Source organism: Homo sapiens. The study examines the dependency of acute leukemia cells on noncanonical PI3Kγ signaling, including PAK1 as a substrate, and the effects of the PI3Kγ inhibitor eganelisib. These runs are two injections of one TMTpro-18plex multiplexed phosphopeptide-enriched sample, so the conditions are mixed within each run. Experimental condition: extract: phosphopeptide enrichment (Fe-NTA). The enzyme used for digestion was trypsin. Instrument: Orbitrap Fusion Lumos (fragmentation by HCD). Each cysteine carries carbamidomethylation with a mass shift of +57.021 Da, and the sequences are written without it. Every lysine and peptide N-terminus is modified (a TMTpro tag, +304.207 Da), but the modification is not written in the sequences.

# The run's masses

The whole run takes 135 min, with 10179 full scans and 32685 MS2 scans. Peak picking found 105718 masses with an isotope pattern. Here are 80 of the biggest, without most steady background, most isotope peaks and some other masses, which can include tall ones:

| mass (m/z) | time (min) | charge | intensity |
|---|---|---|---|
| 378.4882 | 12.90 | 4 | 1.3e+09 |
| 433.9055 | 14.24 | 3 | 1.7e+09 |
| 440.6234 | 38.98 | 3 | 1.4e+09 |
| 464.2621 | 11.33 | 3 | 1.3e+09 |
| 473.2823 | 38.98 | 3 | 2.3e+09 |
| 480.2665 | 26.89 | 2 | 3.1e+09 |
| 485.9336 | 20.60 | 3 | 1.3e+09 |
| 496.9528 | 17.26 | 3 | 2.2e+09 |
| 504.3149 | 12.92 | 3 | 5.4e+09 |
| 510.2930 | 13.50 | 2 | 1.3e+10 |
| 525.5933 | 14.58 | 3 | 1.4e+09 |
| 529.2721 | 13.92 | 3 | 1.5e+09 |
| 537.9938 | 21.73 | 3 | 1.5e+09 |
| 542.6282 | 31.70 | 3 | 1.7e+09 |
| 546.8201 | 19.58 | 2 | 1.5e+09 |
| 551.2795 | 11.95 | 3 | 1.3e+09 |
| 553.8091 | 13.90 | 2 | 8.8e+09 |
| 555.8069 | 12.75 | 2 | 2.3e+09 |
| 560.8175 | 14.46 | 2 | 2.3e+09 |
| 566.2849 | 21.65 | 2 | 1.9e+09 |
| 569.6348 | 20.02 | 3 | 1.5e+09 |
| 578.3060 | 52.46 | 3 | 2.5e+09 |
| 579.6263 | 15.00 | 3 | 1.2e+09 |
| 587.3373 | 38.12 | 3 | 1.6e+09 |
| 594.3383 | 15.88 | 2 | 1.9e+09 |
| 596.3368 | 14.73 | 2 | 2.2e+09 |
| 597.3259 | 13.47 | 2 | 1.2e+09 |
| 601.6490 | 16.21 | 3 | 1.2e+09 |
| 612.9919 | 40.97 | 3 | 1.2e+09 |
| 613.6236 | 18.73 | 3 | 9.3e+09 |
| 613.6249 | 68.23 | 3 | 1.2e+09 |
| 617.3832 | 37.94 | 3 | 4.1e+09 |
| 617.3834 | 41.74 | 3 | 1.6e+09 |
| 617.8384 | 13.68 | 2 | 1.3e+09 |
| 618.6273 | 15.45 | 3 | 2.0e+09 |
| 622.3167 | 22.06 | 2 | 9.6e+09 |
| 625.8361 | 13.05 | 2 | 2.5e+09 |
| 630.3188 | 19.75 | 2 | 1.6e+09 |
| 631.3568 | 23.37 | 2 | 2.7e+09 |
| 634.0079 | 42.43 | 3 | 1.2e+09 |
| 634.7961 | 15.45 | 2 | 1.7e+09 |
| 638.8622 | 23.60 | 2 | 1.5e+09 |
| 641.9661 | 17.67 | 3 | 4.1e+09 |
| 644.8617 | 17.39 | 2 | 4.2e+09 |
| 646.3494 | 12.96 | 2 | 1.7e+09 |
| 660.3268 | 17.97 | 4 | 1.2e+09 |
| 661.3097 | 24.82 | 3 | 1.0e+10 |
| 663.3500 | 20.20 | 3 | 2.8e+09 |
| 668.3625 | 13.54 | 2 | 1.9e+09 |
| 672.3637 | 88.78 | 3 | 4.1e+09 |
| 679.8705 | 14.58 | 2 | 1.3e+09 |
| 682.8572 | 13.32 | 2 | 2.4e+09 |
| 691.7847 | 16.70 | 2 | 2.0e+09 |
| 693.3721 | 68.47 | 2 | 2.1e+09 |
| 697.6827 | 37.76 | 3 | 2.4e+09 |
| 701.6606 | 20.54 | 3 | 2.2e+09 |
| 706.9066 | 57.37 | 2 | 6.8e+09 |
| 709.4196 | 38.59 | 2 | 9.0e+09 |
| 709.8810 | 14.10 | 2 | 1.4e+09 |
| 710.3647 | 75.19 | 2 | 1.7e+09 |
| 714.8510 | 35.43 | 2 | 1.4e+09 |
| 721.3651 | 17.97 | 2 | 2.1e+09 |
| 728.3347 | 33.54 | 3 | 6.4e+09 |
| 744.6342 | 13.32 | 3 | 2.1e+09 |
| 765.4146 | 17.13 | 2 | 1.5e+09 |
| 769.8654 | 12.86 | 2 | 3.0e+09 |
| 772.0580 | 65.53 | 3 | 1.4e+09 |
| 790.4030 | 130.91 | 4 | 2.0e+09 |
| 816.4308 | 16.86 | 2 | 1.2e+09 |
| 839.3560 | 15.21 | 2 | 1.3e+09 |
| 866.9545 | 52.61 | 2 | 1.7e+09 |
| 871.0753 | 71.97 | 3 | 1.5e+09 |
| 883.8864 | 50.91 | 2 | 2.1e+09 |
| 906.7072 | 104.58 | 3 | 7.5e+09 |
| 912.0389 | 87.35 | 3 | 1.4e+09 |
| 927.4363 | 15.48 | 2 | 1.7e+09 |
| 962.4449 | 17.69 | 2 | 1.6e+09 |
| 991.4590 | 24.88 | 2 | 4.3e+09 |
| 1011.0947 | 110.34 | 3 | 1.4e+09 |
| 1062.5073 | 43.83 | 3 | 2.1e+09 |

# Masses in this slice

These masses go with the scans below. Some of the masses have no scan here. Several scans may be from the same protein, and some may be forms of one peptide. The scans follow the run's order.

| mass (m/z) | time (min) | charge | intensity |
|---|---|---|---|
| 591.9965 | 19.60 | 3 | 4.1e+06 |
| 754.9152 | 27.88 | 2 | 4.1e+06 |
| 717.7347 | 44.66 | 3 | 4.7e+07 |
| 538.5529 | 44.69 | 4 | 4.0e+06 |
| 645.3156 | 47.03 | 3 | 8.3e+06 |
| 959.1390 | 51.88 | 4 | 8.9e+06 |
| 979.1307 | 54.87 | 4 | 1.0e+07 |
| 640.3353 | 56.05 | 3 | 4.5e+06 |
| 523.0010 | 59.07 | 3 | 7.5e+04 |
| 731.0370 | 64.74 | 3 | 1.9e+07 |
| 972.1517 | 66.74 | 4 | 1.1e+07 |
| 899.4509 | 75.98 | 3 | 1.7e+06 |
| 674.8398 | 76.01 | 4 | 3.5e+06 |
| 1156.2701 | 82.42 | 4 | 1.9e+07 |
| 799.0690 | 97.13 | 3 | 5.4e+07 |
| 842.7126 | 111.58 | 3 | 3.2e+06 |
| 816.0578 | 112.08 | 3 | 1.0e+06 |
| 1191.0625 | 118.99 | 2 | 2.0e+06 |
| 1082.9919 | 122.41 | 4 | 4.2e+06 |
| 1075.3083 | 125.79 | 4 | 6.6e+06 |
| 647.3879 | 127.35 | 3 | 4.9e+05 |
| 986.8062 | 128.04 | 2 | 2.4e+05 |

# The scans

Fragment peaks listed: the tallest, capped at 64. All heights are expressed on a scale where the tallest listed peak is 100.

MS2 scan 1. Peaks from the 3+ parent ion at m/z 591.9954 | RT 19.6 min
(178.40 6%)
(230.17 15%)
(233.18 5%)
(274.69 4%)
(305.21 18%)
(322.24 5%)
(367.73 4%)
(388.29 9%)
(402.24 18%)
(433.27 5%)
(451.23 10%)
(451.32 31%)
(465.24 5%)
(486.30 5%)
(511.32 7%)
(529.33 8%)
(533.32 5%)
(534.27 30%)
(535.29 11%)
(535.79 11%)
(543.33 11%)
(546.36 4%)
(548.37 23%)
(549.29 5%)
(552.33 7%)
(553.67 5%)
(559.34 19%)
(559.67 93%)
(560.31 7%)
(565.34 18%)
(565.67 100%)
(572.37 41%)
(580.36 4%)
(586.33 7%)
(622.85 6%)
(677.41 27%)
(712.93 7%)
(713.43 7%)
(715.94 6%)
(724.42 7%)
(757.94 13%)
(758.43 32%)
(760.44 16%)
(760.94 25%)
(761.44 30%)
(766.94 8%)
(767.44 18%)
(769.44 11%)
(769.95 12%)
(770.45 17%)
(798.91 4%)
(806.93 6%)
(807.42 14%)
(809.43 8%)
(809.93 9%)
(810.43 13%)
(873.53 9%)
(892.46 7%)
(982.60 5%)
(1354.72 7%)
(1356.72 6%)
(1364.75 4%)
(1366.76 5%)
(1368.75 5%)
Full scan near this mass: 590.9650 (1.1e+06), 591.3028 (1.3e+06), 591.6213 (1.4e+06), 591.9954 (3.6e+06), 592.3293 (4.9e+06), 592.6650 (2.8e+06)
Matched peaks:
* 305.21 = intact tag
* 367.73 = b4²⁺
* 402.24 = b5-H3PO4²⁺
* 451.23 = b5²⁺
* 451.32 = y1
* 549.29 = b7²⁺
* 559.34 = precursor-H3PO4³⁺
* 580.36 = y2
* 586.33 = precursor-NH3³⁺
* 677.41 = y3
* 873.53 = y5
Possible peptides: {"SVSRS(ph)PVPEK": 0.95}
Protein: Serine/arginine-rich splicing factor 5 (SRSF5, Q13243)

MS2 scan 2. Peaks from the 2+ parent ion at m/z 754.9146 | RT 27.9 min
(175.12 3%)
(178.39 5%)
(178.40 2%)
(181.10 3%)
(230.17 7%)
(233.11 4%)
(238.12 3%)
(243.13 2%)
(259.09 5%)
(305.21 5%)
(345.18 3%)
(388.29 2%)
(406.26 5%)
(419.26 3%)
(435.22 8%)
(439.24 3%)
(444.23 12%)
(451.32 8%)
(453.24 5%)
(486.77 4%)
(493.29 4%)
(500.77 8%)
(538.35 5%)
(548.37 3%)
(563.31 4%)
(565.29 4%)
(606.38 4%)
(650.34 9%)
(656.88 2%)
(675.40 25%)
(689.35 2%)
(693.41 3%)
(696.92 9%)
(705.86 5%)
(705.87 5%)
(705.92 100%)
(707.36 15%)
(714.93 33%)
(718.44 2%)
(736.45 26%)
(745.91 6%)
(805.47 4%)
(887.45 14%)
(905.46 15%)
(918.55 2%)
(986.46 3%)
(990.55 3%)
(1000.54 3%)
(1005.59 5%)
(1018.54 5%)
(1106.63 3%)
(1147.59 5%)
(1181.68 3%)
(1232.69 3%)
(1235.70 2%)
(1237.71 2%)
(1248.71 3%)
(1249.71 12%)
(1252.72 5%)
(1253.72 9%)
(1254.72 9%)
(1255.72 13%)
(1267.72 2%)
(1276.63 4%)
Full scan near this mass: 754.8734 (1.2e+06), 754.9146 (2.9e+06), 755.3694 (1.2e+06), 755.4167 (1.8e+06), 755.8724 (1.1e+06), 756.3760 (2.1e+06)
Matched peaks:
* 305.21 = intact tag
* 406.26 = b1
* 451.32 = y1
* 493.29 = b2
* 538.35 = y2
* 606.38 = b3
* 675.40 = b4-H3PO4
* 705.92 = precursor-H3PO4²⁺
* 718.44 = y4-H2O
* 736.45 = y4
* 745.91 = precursor-H2O²⁺
* 805.47 = y5-H3PO4
* 918.55 = y6-H3PO4
* 1005.59 = y7-H3PO4
Possible peptides: {"TSLS(ph)PTSK": 0.98}
Protein: EH domain-binding protein 1 (EHBP1, Q8NDI1)

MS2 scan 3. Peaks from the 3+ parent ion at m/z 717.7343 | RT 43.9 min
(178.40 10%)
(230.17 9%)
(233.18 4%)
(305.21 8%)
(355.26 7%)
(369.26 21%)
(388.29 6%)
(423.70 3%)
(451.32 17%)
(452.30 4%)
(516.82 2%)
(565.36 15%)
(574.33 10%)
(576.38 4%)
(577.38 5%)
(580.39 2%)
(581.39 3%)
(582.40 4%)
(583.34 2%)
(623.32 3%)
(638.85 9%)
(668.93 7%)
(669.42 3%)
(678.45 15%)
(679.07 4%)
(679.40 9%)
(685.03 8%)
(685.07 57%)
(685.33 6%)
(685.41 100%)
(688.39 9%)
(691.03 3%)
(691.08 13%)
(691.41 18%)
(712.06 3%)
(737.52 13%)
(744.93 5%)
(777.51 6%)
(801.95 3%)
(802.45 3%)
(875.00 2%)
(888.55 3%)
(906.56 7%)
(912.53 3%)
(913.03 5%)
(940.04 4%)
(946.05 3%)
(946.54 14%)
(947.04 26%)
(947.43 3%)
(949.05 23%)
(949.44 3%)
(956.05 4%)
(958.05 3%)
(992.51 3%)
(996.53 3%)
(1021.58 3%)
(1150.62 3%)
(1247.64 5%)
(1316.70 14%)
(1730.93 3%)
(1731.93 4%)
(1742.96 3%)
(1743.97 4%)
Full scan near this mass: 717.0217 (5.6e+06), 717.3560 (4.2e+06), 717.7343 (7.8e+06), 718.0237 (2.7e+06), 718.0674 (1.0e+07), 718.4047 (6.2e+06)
Matched peaks:
* 305.21 = intact tag
* 369.26 = b1²⁺
* 451.32 = y1
* 452.30 = b3-H3PO4²⁺
* 516.82 = b4-H3PO4²⁺
* 565.36 = y2
* 574.33 = b5-H3PO4²⁺
* 623.32 = b5²⁺
* 638.85 = b6-H3PO4²⁺
* 678.45 = y3
* 685.07 = precursor-H3PO4³⁺
* 685.41 = precursor-H3PO4³⁺ M+1
* 688.39 = b7-H3PO4²⁺
* 712.06 = precursor-NH3³⁺
* 737.52 = b1
* 744.93 = b8-H3PO4²⁺
* 777.51 = y4
* 801.95 = b9-H3PO4²⁺
* 802.45 = b9-H3PO4²⁺ M+1
* 888.55 = y5-H2O
* 906.56 = y5
* 1021.58 = y6
* 1150.62 = y7
* 1316.70 = y9-H3PO4
Possible peptides: {"KPS(ph)EDEVLNK": 0.99}
Protein: EH domain-binding protein 1 (EHBP1, Q8NDI1)

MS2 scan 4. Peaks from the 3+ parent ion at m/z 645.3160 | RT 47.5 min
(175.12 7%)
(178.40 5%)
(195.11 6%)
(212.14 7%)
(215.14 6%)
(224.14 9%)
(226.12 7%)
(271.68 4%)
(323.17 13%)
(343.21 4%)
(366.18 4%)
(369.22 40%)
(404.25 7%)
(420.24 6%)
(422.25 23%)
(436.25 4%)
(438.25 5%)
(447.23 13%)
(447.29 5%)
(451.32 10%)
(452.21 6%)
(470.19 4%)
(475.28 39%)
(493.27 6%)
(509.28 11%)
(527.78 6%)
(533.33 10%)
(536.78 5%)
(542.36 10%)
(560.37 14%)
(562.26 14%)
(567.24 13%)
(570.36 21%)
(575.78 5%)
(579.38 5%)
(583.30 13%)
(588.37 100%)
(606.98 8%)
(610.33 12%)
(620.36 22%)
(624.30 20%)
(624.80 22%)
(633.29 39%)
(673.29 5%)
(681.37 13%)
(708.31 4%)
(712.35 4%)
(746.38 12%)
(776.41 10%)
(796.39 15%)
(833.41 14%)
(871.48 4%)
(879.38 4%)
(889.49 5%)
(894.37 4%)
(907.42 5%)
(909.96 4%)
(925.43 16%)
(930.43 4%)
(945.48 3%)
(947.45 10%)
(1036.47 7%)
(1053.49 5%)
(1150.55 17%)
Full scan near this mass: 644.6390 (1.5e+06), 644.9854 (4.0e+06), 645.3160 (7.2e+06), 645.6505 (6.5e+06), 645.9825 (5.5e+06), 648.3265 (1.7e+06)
Matched peaks:
* 175.12 = y1
* 420.24 = b1
* 447.23 = y4
* 533.33 = b2
* 562.26 = y5
* 620.36 = b3
* 633.29 = y6
* 746.38 = y7
* 776.41 = b5-H3PO4
* 833.41 = y8
* 889.49 = b6-H3PO4
* 930.43 = y9-NH3
* 947.45 = y9
Possible peptides: {"DISS(ph)SLNSLADSNAR": 0.45, "DISSS(ph)LNSLADSNAR": 0.40}
Protein: Metastasis-associated protein MTA2 (MTA2, O94776)

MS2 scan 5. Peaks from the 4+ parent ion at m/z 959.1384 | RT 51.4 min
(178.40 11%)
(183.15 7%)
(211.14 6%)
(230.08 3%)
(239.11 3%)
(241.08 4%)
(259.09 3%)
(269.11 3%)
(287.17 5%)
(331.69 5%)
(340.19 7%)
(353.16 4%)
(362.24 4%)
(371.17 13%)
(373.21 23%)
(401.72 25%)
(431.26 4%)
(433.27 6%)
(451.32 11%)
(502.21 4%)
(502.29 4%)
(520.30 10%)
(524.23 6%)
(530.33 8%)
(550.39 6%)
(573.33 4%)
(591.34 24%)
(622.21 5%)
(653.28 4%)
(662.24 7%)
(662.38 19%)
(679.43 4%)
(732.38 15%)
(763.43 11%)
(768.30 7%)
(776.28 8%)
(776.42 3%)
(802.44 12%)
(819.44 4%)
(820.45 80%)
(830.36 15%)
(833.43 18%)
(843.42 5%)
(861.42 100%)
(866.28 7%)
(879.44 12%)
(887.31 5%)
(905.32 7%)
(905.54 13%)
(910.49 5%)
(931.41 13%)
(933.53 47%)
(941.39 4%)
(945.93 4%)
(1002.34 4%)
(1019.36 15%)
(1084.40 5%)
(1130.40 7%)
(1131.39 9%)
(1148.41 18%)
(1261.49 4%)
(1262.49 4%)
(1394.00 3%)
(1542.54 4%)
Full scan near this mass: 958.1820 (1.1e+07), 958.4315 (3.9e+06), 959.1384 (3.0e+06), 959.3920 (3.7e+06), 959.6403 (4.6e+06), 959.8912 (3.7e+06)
Matched peaks:
* 183.15 = int. IP-CO
* 211.14 = int. IP
* 230.08 = int. ND
* 239.11 = int. HT
* 269.11 = int. MH
* 340.19 = int. PLE
* 353.16 = y3-H2O
* 362.24 = b1
* 371.17 = y3
* 433.27 = b2
* 502.21 = y4
* 502.29 = b3-H2O
* 520.30 = b3
* 573.33 = b4-H2O
* 591.34 = b4
* 622.21 = int. PLES(ph)D
* 662.24 = y5
* 662.38 = b5
* 763.43 = b6
* 776.28 = y6
* 802.44 = b7-H2O
* 820.45 = b7
* 887.31 = y7-H2O
* 905.32 = y7
* 905.54 = a8
* 933.53 = b8
* 1002.34 = y8-NH3
* 1019.36 = y8
* 1130.40 = y9-H2O
* 1131.39 = y9-NH3
* 1148.41 = y9
* 1261.49 = y10
* 1262.49 = y10 M+1
Possible peptides: {"GASAATGIPLES(ph)DEDSNDNDNDIENENCMHTN": 0.85, "GASAATGIPLESDEDS(ph)NDNDNDIENENCMHTN": 0.15}
Protein: Ubiquitin carboxyl-terminal hydrolase 15 (USP15, Q9Y4E8)

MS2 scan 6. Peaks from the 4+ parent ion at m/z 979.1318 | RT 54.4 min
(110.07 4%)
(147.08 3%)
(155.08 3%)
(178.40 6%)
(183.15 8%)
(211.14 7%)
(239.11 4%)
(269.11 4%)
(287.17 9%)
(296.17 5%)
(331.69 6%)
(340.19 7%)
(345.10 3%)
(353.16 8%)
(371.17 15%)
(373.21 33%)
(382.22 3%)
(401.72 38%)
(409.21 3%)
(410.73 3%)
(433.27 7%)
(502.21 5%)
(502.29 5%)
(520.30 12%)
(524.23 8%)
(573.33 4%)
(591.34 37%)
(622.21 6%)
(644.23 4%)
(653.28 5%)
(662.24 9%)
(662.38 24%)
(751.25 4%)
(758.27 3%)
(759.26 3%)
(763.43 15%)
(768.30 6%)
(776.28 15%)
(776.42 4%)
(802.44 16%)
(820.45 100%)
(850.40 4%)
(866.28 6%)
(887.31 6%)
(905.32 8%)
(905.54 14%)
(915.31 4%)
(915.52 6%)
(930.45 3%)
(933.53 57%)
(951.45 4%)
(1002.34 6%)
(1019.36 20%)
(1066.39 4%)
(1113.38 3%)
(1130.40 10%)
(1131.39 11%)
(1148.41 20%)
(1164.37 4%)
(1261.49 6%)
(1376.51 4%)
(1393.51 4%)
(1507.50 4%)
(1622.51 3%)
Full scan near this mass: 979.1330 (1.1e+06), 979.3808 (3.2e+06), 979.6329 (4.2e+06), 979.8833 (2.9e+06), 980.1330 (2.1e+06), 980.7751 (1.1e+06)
Relative to scan 5, this peptide measures about 79.97 Da heavier. The peaks in common include that scan's y3, y4, y5, y6, y7, y8, y9 and y10.
Matched peaks:
* 110.07 = imm(H)
* 183.15 = int. IP-CO
* 211.14 = int. IP
* 239.11 = int. HT
* 269.11 = int. MH
* 340.19 = int. PLE
* 345.10 = int. DND
* 353.16 = y3-H2O
* 371.17 = y3
* 433.27 = b2
* 502.21 = y4
* 502.29 = b3-H2O
* 520.30 = b3
* 573.33 = b4-H2O
* 591.34 = b4
* 622.21 = int. PLES(ph)D
* 644.23 = y5-H2O
* 662.24 = y5
* 662.38 = b5
* 751.25 = int. PLES(ph)DE
* 758.27 = y6-H2O
* 759.26 = y6-NH3
* 763.43 = b6
* 776.28 = y6
* 802.44 = b7-H2O
* 820.45 = b7
* 887.31 = y7-H2O
* 905.32 = y7
* 905.54 = a8
* 915.52 = b8-H2O
* 933.53 = b8
* 1002.34 = y8-NH3
* 1019.36 = y8
* 1130.40 = y9-H2O
* 1131.39 = y9-NH3
* 1148.41 = y9
* 1261.49 = y10
* 1376.51 = y11
Possible peptides: {"GASAATGIPLES(ph)DEDS(ph)NDNDNDIENENCMHTN": 0.99}
Protein: Ubiquitin carboxyl-terminal hydrolase 15 (USP15, Q9Y4E8)

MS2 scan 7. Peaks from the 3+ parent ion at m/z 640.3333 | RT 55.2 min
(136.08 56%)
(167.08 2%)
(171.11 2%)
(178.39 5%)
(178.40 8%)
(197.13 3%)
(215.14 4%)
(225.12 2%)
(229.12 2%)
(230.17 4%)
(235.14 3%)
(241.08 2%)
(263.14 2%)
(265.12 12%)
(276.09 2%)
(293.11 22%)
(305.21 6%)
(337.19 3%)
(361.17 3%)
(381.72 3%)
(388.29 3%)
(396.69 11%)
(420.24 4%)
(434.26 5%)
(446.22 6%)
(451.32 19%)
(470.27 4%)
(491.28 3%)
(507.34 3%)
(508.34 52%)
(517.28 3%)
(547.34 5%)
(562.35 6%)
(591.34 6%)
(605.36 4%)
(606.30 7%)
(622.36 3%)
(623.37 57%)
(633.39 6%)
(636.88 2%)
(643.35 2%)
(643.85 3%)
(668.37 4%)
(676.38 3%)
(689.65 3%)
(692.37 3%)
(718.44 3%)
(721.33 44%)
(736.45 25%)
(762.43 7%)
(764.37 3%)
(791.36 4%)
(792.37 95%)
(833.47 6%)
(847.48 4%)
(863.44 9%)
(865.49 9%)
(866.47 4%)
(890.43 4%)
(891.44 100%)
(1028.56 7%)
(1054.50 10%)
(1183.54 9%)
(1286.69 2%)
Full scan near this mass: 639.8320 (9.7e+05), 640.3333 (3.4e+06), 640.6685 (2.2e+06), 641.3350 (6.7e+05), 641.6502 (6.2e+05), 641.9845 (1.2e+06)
Matched peaks:
* 136.08 = imm(Y)
* 171.11 = int. AV
* 229.12 = int. LD
* 235.14 = int. VY-CO
* 263.14 = int. VY
* 265.12 = int. YE-CO
* 293.11 = int. YE
* 305.21 = intact tag
* 420.24 = b1
* 451.32 = y1
* 491.28 = b2
* 508.34 = y2
* 605.36 = y3-H2O
* 606.30 = b3
* 623.37 = y3
* 718.44 = y4-H2O
* 721.33 = b4
* 736.45 = y4
* 764.37 = a5
* 792.37 = b5
* 847.48 = y5-H2O
* 863.44 = a6
* 865.49 = y5
* 891.44 = b6
* 1028.56 = y6
* 1054.50 = b7
* 1183.54 = b8
Possible peptides: {"DADDAVYELDGK": 0.99}
Protein: Serine/arginine-rich splicing factor 5 (SRSF5, Q13243)

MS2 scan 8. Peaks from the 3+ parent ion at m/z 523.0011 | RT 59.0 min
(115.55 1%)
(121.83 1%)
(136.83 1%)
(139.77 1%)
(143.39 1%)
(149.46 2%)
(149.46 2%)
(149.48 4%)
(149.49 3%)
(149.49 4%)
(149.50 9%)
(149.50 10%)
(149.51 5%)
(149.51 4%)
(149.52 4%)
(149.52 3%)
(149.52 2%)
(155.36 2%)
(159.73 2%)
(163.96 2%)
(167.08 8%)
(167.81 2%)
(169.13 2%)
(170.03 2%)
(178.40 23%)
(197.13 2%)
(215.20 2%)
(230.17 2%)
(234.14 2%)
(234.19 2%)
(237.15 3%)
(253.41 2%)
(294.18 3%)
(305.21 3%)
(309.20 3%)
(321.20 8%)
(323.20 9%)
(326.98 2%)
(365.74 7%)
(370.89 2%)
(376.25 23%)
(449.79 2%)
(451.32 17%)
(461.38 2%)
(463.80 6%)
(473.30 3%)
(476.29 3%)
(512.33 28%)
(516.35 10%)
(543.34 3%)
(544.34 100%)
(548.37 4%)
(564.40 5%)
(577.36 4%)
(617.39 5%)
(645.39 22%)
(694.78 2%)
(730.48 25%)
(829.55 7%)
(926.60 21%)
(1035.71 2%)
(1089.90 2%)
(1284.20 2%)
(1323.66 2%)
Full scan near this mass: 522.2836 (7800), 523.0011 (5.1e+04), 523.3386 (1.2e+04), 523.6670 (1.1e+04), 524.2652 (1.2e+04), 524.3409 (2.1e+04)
Matched peaks:
* 167.08 = int. S(-h2o)P
* 169.13 = int. PV-CO
* 197.13 = int. PV
* 294.18 = int. PPV
* 305.21 = intact tag
* 309.20 = y3²⁺
* 365.74 = y4²⁺
* 376.25 = b1
* 451.32 = y1
* 463.80 = y6²⁺
* 473.30 = b2
* 476.29 = int. PPVLS(-h2o)
* 512.33 = y7²⁺
* 516.35 = a3
* 544.34 = b3
* 548.37 = y2
* 617.39 = y3
* 730.48 = y4
* 829.55 = y5
* 926.60 = y6
Possible peptides: {"APAPPVLS(-h2o)PK": 0.90}
Protein: EH domain-binding protein 1 (EHBP1, Q8NDI1)

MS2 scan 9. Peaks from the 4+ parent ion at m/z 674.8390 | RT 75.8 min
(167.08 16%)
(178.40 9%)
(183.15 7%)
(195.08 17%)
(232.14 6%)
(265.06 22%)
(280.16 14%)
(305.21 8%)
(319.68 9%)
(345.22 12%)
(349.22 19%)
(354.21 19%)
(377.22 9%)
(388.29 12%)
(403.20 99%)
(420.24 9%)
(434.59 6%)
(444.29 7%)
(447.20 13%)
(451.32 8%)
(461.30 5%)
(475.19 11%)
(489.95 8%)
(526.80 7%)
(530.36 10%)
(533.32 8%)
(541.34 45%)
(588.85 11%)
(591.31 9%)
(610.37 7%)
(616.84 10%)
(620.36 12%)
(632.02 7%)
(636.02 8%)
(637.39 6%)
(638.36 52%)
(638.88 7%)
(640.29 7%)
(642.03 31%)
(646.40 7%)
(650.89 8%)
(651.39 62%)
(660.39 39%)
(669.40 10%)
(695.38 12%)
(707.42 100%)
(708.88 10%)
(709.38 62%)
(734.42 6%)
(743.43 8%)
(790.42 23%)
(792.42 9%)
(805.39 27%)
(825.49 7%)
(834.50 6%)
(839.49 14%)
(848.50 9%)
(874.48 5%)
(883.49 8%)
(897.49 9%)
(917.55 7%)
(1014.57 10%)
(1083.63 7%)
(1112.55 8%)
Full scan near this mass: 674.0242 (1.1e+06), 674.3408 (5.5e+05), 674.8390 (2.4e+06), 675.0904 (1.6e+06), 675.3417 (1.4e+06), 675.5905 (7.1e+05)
Matched peaks:
* 232.14 = y2
* 265.06 = int. S(ph)P
* 305.21 = intact tag
* 345.22 = y3
* 354.21 = y7-H3PO4²⁺
* 403.20 = y7²⁺
* 420.24 = b1
* 444.29 = y4
* 475.19 = int. PS(ph)PI
* 530.36 = int. PK
* 533.32 = b2
* 541.34 = y5
* 591.31 = y11-H3PO4²⁺
* 610.37 = y6-H3PO4
* 620.36 = b3
* 640.29 = y11²⁺
* 660.39 = b7-H3PO4²⁺
* 707.42 = y7-H3PO4
* 709.38 = b7²⁺
* 790.42 = b5-H3PO4
* 792.42 = b9-H3PO4²⁺
* 805.39 = y7
* 897.49 = b11-H3PO4²⁺
* 917.55 = y9-H3PO4
Possible peptides: {"DLSTS(ph)PKPS(ph)PIPS(ph)PVLGR": 0.85, "DLST(ph)SPKPS(ph)PIPS(ph)PVLGR": 0.15}
Protein: EH domain-binding protein 1 (EHBP1, Q8NDI1)

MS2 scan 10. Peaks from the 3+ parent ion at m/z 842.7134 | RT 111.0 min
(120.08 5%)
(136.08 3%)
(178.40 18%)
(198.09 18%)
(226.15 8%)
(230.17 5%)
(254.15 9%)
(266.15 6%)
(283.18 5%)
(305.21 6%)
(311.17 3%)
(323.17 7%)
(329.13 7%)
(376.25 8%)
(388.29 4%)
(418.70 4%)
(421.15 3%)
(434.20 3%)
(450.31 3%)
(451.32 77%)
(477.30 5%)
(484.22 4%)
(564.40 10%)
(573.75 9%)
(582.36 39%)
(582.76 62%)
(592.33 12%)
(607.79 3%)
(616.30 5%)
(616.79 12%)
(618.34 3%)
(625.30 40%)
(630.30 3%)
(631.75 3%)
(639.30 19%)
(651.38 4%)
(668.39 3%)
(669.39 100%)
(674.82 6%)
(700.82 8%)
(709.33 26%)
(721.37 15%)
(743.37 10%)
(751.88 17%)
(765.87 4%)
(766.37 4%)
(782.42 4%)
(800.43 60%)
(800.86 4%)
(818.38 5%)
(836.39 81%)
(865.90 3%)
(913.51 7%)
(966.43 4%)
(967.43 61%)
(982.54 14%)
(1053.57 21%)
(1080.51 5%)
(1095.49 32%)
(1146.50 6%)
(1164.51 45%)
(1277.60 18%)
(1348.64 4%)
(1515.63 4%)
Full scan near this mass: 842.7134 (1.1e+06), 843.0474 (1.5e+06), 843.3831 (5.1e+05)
Matched peaks:
* 305.21 = intact tag
* 376.25 = b1
* 451.32 = y1
* 477.30 = b2
* 582.36 = y2
* 592.33 = b3
* 651.38 = y3-H2O
* 669.39 = y3
* 721.37 = b4
* 782.42 = y4-H2O
* 800.43 = y4
* 818.38 = b5-H2O
* 836.39 = b5
* 913.51 = y5
* 967.43 = b6
* 982.54 = y6-H3PO4
* 1053.57 = y7-H3PO4
* 1080.51 = y6
* 1095.49 = b7
* 1164.51 = b8-H3PO4
* 1277.60 = b9-H3PO4
* 1348.64 = b10-H3PO4
* 1515.63 = b11-H3PO4
Possible peptides: {"ATDEDMQS(ph)LAS(ph)LMSMK": 0.99}
Protein: EH domain-binding protein 1 (EHBP1, Q8NDI1)

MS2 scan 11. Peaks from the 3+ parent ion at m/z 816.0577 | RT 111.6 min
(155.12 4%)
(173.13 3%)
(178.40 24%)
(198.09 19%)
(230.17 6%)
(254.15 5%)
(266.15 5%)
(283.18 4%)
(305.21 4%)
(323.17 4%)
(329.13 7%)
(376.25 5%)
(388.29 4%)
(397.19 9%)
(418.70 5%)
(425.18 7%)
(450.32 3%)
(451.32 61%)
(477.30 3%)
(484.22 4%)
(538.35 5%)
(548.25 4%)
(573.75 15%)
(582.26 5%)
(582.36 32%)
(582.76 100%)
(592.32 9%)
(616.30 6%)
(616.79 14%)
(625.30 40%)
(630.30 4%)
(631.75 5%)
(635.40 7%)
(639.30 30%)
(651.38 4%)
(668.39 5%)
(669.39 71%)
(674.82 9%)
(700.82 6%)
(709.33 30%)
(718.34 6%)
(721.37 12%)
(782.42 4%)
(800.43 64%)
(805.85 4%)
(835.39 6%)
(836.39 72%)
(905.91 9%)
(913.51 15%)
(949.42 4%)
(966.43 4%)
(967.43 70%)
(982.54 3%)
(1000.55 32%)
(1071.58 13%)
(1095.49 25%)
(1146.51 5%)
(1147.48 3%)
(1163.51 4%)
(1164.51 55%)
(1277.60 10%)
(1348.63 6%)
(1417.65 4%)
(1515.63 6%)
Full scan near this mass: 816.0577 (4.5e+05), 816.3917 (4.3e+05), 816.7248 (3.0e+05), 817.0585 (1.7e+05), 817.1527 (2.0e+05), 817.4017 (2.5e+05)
Compared with scan 10, this peptide measures about 79.97 Da lighter. Recurring here: scan 10's b5, b6, b7, y1, y2, y3, y4 and y5. Moved by the same mass: that scan's y6 to 1000.55.
Matched peaks:
* 305.21 = intact tag
* 376.25 = b1
* 451.32 = y1
* 477.30 = b2
* 582.36 = y2
* 592.32 = b3
* 651.38 = y3-H2O
* 669.39 = y3
* 721.37 = b4
* 782.42 = y4-H2O
* 800.43 = y4
* 836.39 = b5
* 913.51 = y5
* 949.42 = b6-H2O
* 967.43 = b6
* 982.54 = y6-H2O
* 1000.55 = y6
* 1071.58 = y7
* 1095.49 = b7
* 1164.51 = b8-H3PO4
* 1277.60 = b9-H3PO4
* 1348.63 = b10-H3PO4
* 1515.63 = b11-H2O
Possible peptides: {"ATDEDMQS(ph)LASLMSMK": 0.99}
Protein: EH domain-binding protein 1 (EHBP1, Q8NDI1)

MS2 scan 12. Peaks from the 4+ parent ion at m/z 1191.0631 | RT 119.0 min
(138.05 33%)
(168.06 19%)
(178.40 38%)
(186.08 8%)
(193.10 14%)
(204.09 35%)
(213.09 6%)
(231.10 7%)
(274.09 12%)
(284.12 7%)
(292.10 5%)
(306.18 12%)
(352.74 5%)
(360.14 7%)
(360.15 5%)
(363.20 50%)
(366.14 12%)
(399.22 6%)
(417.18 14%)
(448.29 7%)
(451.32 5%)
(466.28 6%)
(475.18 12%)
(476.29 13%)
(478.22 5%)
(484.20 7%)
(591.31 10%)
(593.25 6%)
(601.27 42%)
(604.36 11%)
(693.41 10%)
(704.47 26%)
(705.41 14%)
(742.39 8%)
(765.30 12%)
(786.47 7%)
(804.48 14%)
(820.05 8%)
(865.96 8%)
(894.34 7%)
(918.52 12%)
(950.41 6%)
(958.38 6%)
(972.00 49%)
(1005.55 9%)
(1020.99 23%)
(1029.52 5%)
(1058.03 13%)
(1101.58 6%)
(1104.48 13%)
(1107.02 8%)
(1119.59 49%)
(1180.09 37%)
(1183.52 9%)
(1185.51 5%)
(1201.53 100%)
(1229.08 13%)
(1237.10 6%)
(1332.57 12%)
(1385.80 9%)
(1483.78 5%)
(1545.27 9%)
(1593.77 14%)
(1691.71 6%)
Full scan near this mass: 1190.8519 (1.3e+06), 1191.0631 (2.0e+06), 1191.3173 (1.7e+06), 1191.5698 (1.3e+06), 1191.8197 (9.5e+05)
Matched peaks:
* 284.12 = int. PDA
* 352.74 = y3²⁺
* 360.15 = int. PFD
* 417.18 = int. PFGD
* 451.32 = y1
* 475.18 = int. PFDD
* 484.20 = int. PDAAE
* 604.36 = b3
* 693.41 = y10-H3PO4²⁺
* 704.47 = y3
* 705.41 = b4
* 742.39 = y10²⁺
* 786.47 = b5-H2O
* 804.48 = b5
* 865.96 = y13-H3PO4²⁺
* 918.52 = b6
* 972.00 = y15-H3PO4²⁺
* 1005.55 = b7
* 1020.99 = y15²⁺
* 1029.52 = y16-H3PO4²⁺
* 1058.03 = y17-H3PO4²⁺
* 1101.58 = b8-H2O
* 1107.02 = y17²⁺
* 1119.59 = b8
* 1180.09 = y19-H3PO4²⁺
* 1229.08 = y19²⁺
* 1237.10 = y20-H3PO4²⁺
* 1385.80 = y10-H3PO4
* 1483.78 = y10
* 1593.77 = b12
Possible peptides: {"DLATVNSNPFDDPDAAELNPFGDPDSEEPITETAS(ph)PRK picked at isotope +1": 0.70, "DLATVNSNPFDDPDAAELNPFGDPDSEEPITET(ph)ASPRK picked at isotope +1": 0.10, "DLATVNSNPFDDPDAAELNPFGDPDSEEPIT(ph)ETASPRK picked at isotope +1": 0.05, "DLATVNSNPFDDPDAAELN(deam)PFGDPDSEEPIT(ph)ETASPRK": 0.05}
Protein: EH domain-binding protein 1 (EHBP1, Q8NDI1)

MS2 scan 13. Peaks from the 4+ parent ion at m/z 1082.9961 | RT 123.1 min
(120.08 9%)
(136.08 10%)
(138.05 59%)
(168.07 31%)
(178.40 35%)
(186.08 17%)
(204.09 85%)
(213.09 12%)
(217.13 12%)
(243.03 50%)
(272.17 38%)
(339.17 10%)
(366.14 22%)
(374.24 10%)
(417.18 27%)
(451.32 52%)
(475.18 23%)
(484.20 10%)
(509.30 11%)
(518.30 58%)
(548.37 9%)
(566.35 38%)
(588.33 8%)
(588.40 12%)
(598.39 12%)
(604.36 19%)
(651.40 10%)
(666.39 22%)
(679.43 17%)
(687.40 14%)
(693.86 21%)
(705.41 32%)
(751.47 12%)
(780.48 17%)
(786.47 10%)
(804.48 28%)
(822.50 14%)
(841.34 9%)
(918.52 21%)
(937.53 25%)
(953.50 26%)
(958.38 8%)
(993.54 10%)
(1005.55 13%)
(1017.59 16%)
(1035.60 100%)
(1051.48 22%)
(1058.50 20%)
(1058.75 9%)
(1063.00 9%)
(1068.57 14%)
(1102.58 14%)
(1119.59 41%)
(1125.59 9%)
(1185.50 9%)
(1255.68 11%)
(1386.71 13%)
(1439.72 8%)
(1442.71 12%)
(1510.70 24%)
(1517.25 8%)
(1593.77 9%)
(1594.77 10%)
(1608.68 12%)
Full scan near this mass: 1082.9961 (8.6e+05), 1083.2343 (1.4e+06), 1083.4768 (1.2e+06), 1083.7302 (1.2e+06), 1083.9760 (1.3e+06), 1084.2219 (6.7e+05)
Matched peaks:
* 120.08 = imm(F)
* 272.17 = y2
* 417.18 = int. PFGD
* 475.18 = int. PFDD
* 484.20 = int. PDAAE
* 604.36 = b3
* 687.40 = b4-H2O
* 705.41 = b4
* 786.47 = b5-H2O
* 804.48 = b5
* 841.34 = y7
* 918.52 = b6
* 953.50 = y9-H3PO4
* 1005.55 = b7
* 1051.48 = y9
* 1102.58 = b8-NH3
* 1119.59 = b8
* 1510.70 = y14-H3PO4
* 1593.77 = b12
* 1594.77 = b12 M+1
* 1608.68 = y14
Possible peptides: {"DLATVNSNPFDDPDAAELNPFGDPDSEEPITETAS(ph)PR picked at isotope +1": 0.75, "DLATVNSNPFDDPDAAELNPFGDPDSEEPITET(ph)ASPR picked at isotope +1": 0.05, "DLATVNSNPFDDPDAAELNPFGDPDSEEPIT(ph)ETASPR picked at isotope +1": 0.05}
Protein: EH domain-binding protein 1 (EHBP1, Q8NDI1)

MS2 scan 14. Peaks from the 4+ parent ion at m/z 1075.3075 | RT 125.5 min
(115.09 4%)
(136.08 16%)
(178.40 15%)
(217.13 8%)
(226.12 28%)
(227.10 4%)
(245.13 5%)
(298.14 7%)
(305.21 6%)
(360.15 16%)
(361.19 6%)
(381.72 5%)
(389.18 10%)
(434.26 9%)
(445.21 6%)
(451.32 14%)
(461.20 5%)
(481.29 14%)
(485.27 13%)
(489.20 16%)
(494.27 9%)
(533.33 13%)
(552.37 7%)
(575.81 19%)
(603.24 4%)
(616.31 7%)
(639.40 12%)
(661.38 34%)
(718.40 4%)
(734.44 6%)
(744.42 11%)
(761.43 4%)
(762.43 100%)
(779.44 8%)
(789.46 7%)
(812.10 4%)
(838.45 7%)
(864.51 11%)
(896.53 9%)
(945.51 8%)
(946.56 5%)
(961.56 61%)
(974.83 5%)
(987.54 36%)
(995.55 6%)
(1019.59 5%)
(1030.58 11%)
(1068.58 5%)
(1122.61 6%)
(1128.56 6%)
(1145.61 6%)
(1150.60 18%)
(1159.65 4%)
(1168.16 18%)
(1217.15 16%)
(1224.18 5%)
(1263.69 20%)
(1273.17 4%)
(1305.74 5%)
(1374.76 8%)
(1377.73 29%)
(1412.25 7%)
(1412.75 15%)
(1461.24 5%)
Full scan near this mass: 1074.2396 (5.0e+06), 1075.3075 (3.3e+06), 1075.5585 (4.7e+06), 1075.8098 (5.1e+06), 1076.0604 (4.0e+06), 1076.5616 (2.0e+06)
Matched peaks:
* 136.08 = imm(Y)
* 217.13 = int. PF-CO
* 226.12 = int. PQ
* 227.10 = int. EP
* 245.13 = int. PF
* 298.14 = int. PEA
* 305.21 = intact tag
* 360.15 = int. PFD
* 389.18 = int. PQY
* 434.26 = b1
* 445.21 = int. PEAF
* 451.32 = y1
* 481.29 = y6²⁺
* 489.20 = int. PFDE
* 533.33 = b2
* 552.37 = y2
* 616.31 = int. PQYLN
* 639.40 = y3
* 661.38 = b3
* 734.44 = a4
* 744.42 = b4-H2O
* 762.43 = b4
* 789.46 = y9-H3PO4²⁺
* 838.45 = y9²⁺
* 864.51 = y5
* 896.53 = y11-H3PO4²⁺
* 945.51 = y11²⁺
* 961.56 = y6
* 987.54 = b6
* 1019.59 = y13-H3PO4²⁺
* 1030.58 = y7-H3PO4
* 1068.58 = y13²⁺
* 1122.61 = a7
* 1128.56 = y7
* 1145.61 = y8-H3PO4
* 1150.60 = b7
* 1168.16 = y16-H3PO4²⁺
* 1217.15 = y16²⁺
* 1263.69 = b8
* 1273.17 = y17-NH3²⁺
* 1377.73 = b9
* 1412.25 = y20-H3PO4²⁺
* 1412.75 = y20-H3PO4²⁺ M+1
* 1461.24 = y20²⁺
Possible peptides: {"EVQTPQYLNPFDEPEAFVTIKDS(ph)PPQSTK": 0.99}
Protein: EH domain-binding protein 1 (EHBP1, Q8NDI1)

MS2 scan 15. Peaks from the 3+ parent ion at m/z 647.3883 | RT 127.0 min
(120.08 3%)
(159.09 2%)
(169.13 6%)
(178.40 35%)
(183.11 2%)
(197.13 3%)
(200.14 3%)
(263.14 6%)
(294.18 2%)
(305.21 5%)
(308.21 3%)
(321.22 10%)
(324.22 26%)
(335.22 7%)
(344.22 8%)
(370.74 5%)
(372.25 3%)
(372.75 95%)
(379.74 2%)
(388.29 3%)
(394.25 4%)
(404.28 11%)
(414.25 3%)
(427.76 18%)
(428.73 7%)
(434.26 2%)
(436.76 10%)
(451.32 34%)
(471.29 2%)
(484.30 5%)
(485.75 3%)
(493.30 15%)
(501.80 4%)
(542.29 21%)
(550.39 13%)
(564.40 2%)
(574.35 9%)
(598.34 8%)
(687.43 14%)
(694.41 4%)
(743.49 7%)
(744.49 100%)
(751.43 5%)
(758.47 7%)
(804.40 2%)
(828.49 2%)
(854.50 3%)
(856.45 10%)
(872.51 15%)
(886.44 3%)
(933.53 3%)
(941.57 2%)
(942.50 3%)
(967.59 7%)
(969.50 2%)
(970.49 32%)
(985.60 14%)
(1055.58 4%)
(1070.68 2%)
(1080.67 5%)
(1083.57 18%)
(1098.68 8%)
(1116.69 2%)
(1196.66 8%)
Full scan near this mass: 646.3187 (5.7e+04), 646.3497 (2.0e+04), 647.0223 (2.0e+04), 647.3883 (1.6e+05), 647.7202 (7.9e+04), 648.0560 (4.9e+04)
Matched peaks:
* 169.13 = int. PV-CO
* 197.13 = int. PV
* 294.18 = int. PPV
* 305.21 = intact tag
* 324.22 = y3²⁺
* 372.75 = y4²⁺
* 404.28 = b1
* 451.32 = y1
* 550.39 = y2
* 574.35 = b3-H3PO4
* 687.43 = b4-H3PO4
* 744.49 = y4
* 758.47 = b5-H3PO4
* 856.45 = b5
* 872.51 = b6-H3PO4
* 942.50 = a6
* 970.49 = b6
* 985.60 = b7-H3PO4
* 1055.58 = a7
* 1083.57 = b7
* 1098.68 = b8-H3PO4
* 1196.66 = b8
Possible peptides: {"VTS(ph)LANLIPPVK": 0.75, "VT(ph)SLANLIPPVK": 0.20}
Protein: Rho guanine nucleotide exchange factor 3 (ARHGEF3, Q9NR81)

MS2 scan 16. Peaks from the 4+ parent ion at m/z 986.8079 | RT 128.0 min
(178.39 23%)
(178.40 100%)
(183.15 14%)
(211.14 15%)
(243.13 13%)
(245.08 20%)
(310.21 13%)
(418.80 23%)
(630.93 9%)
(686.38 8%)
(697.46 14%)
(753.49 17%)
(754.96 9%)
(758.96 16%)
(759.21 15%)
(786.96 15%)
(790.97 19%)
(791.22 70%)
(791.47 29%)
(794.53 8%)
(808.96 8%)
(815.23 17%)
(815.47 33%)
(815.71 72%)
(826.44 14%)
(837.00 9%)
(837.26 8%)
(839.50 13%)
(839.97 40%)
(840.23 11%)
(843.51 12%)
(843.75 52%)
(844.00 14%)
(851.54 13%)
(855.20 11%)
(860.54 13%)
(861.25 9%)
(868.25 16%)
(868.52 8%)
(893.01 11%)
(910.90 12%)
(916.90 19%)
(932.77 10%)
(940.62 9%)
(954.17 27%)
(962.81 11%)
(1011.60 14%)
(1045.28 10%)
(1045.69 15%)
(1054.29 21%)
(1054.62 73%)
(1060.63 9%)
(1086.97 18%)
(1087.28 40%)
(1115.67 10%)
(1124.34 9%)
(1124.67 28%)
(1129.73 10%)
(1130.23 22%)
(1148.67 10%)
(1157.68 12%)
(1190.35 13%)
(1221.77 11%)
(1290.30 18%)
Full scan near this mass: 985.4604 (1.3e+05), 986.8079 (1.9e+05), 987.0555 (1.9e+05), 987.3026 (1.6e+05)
Matched peaks:
* 245.08 = y2-H2O
* 418.80 = b2²⁺
* 630.93 = b6²⁺
* 697.46 = b14³⁺
* 753.49 = b16³⁺
* 860.54 = b19³⁺
* 940.62 = b12²⁺
* 1045.69 = b14²⁺
* 1129.73 = b16²⁺
* 1130.23 = b16²⁺ M+1
* 1221.77 = b18²⁺
* 1290.30 = b19²⁺
Possible peptides: {"VKPTLIAVRPPVPLPAPSHPAS(ph)TNEPIVLED picked at isotope +1": 0.25, "VKPTLIAVRPPVPLPAPSHPAST(ph)NEPIVLED picked at isotope +1": 0.10}
Protein: Metastasis-associated protein MTA2 (MTA2, O94776), if the peptide is right

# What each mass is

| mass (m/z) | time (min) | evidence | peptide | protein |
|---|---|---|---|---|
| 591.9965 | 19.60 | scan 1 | SVSRS(ph)PVPEK | SRSF5 |
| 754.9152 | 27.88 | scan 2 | TSLS(ph)PTSK | EHBP1 |
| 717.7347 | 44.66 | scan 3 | KPS(ph)EDEVLNK | EHBP1 |
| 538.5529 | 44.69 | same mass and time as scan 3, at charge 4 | KPS(ph)EDEVLNK | EHBP1 |
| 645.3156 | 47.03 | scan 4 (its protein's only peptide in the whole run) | DISS(ph)SLNSLADSNAR (site uncertain) | MTA2 (rests on one peptide) |
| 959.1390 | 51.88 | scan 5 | GASAATGIPLES(ph)DEDSNDNDNDIENENCMHTN (site uncertain) | USP15 |
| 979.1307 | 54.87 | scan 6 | GASAATGIPLES(ph)DEDS(ph)NDNDNDIENENCMHTN | USP15 |
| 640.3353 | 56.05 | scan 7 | DADDAVYELDGK | SRSF5 |
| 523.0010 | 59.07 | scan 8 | APAPPVLS(-h2o)PK | EHBP1 |
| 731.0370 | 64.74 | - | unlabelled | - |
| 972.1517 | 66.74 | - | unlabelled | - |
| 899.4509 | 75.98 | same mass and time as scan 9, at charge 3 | DLSTS(ph)PKPS(ph)PIPS(ph)PVLGR (site uncertain) | EHBP1 |
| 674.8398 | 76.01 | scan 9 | DLSTS(ph)PKPS(ph)PIPS(ph)PVLGR (site uncertain) | EHBP1 |
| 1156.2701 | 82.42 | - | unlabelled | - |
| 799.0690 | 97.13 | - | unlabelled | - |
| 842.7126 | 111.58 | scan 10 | ATDEDMQS(ph)LAS(ph)LMSMK | EHBP1 |
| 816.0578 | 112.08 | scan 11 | ATDEDMQS(ph)LASLMSMK | EHBP1 |
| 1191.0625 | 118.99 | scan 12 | DLATVNSNPFDDPDAAELNPFGDPDSEEPITETAS(ph)PRK picked at isotope +1 (modification uncertain) | EHBP1 |
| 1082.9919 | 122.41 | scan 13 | DLATVNSNPFDDPDAAELNPFGDPDSEEPITETAS(ph)PR picked at isotope +1 (site uncertain) | EHBP1 |
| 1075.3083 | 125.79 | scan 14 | EVQTPQYLNPFDEPEAFVTIKDS(ph)PPQSTK | EHBP1 |
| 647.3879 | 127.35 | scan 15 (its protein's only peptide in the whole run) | VTS(ph)LANLIPPVK (site uncertain) | ARHGEF3 (rests on one peptide) |
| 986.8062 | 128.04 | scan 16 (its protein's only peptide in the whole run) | VKPTLIAVRPPVPLPAPSHPAS(ph)TNEPIVLED picked at isotope +1 (only a guess) | MTA2, if the peptide is right (rests on one peptide) |

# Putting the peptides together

- Scans 1 and 7: 2 peptides of Serine/arginine-rich splicing factor 5 (SRSF5, Q13243). These scans cover residues 49-60 and 229-238 of its 272 residues.
- Scans 2, 3, 8, 9, 10, 11, 12, 13 and 14: 8 peptides of EH domain-binding protein 1 (EHBP1, Q8NDI1). These scans cover residues 164-179, 261-298, 313-341, 401-410, 424-441, 756-763 and 1056-1065 of its 1231 residues.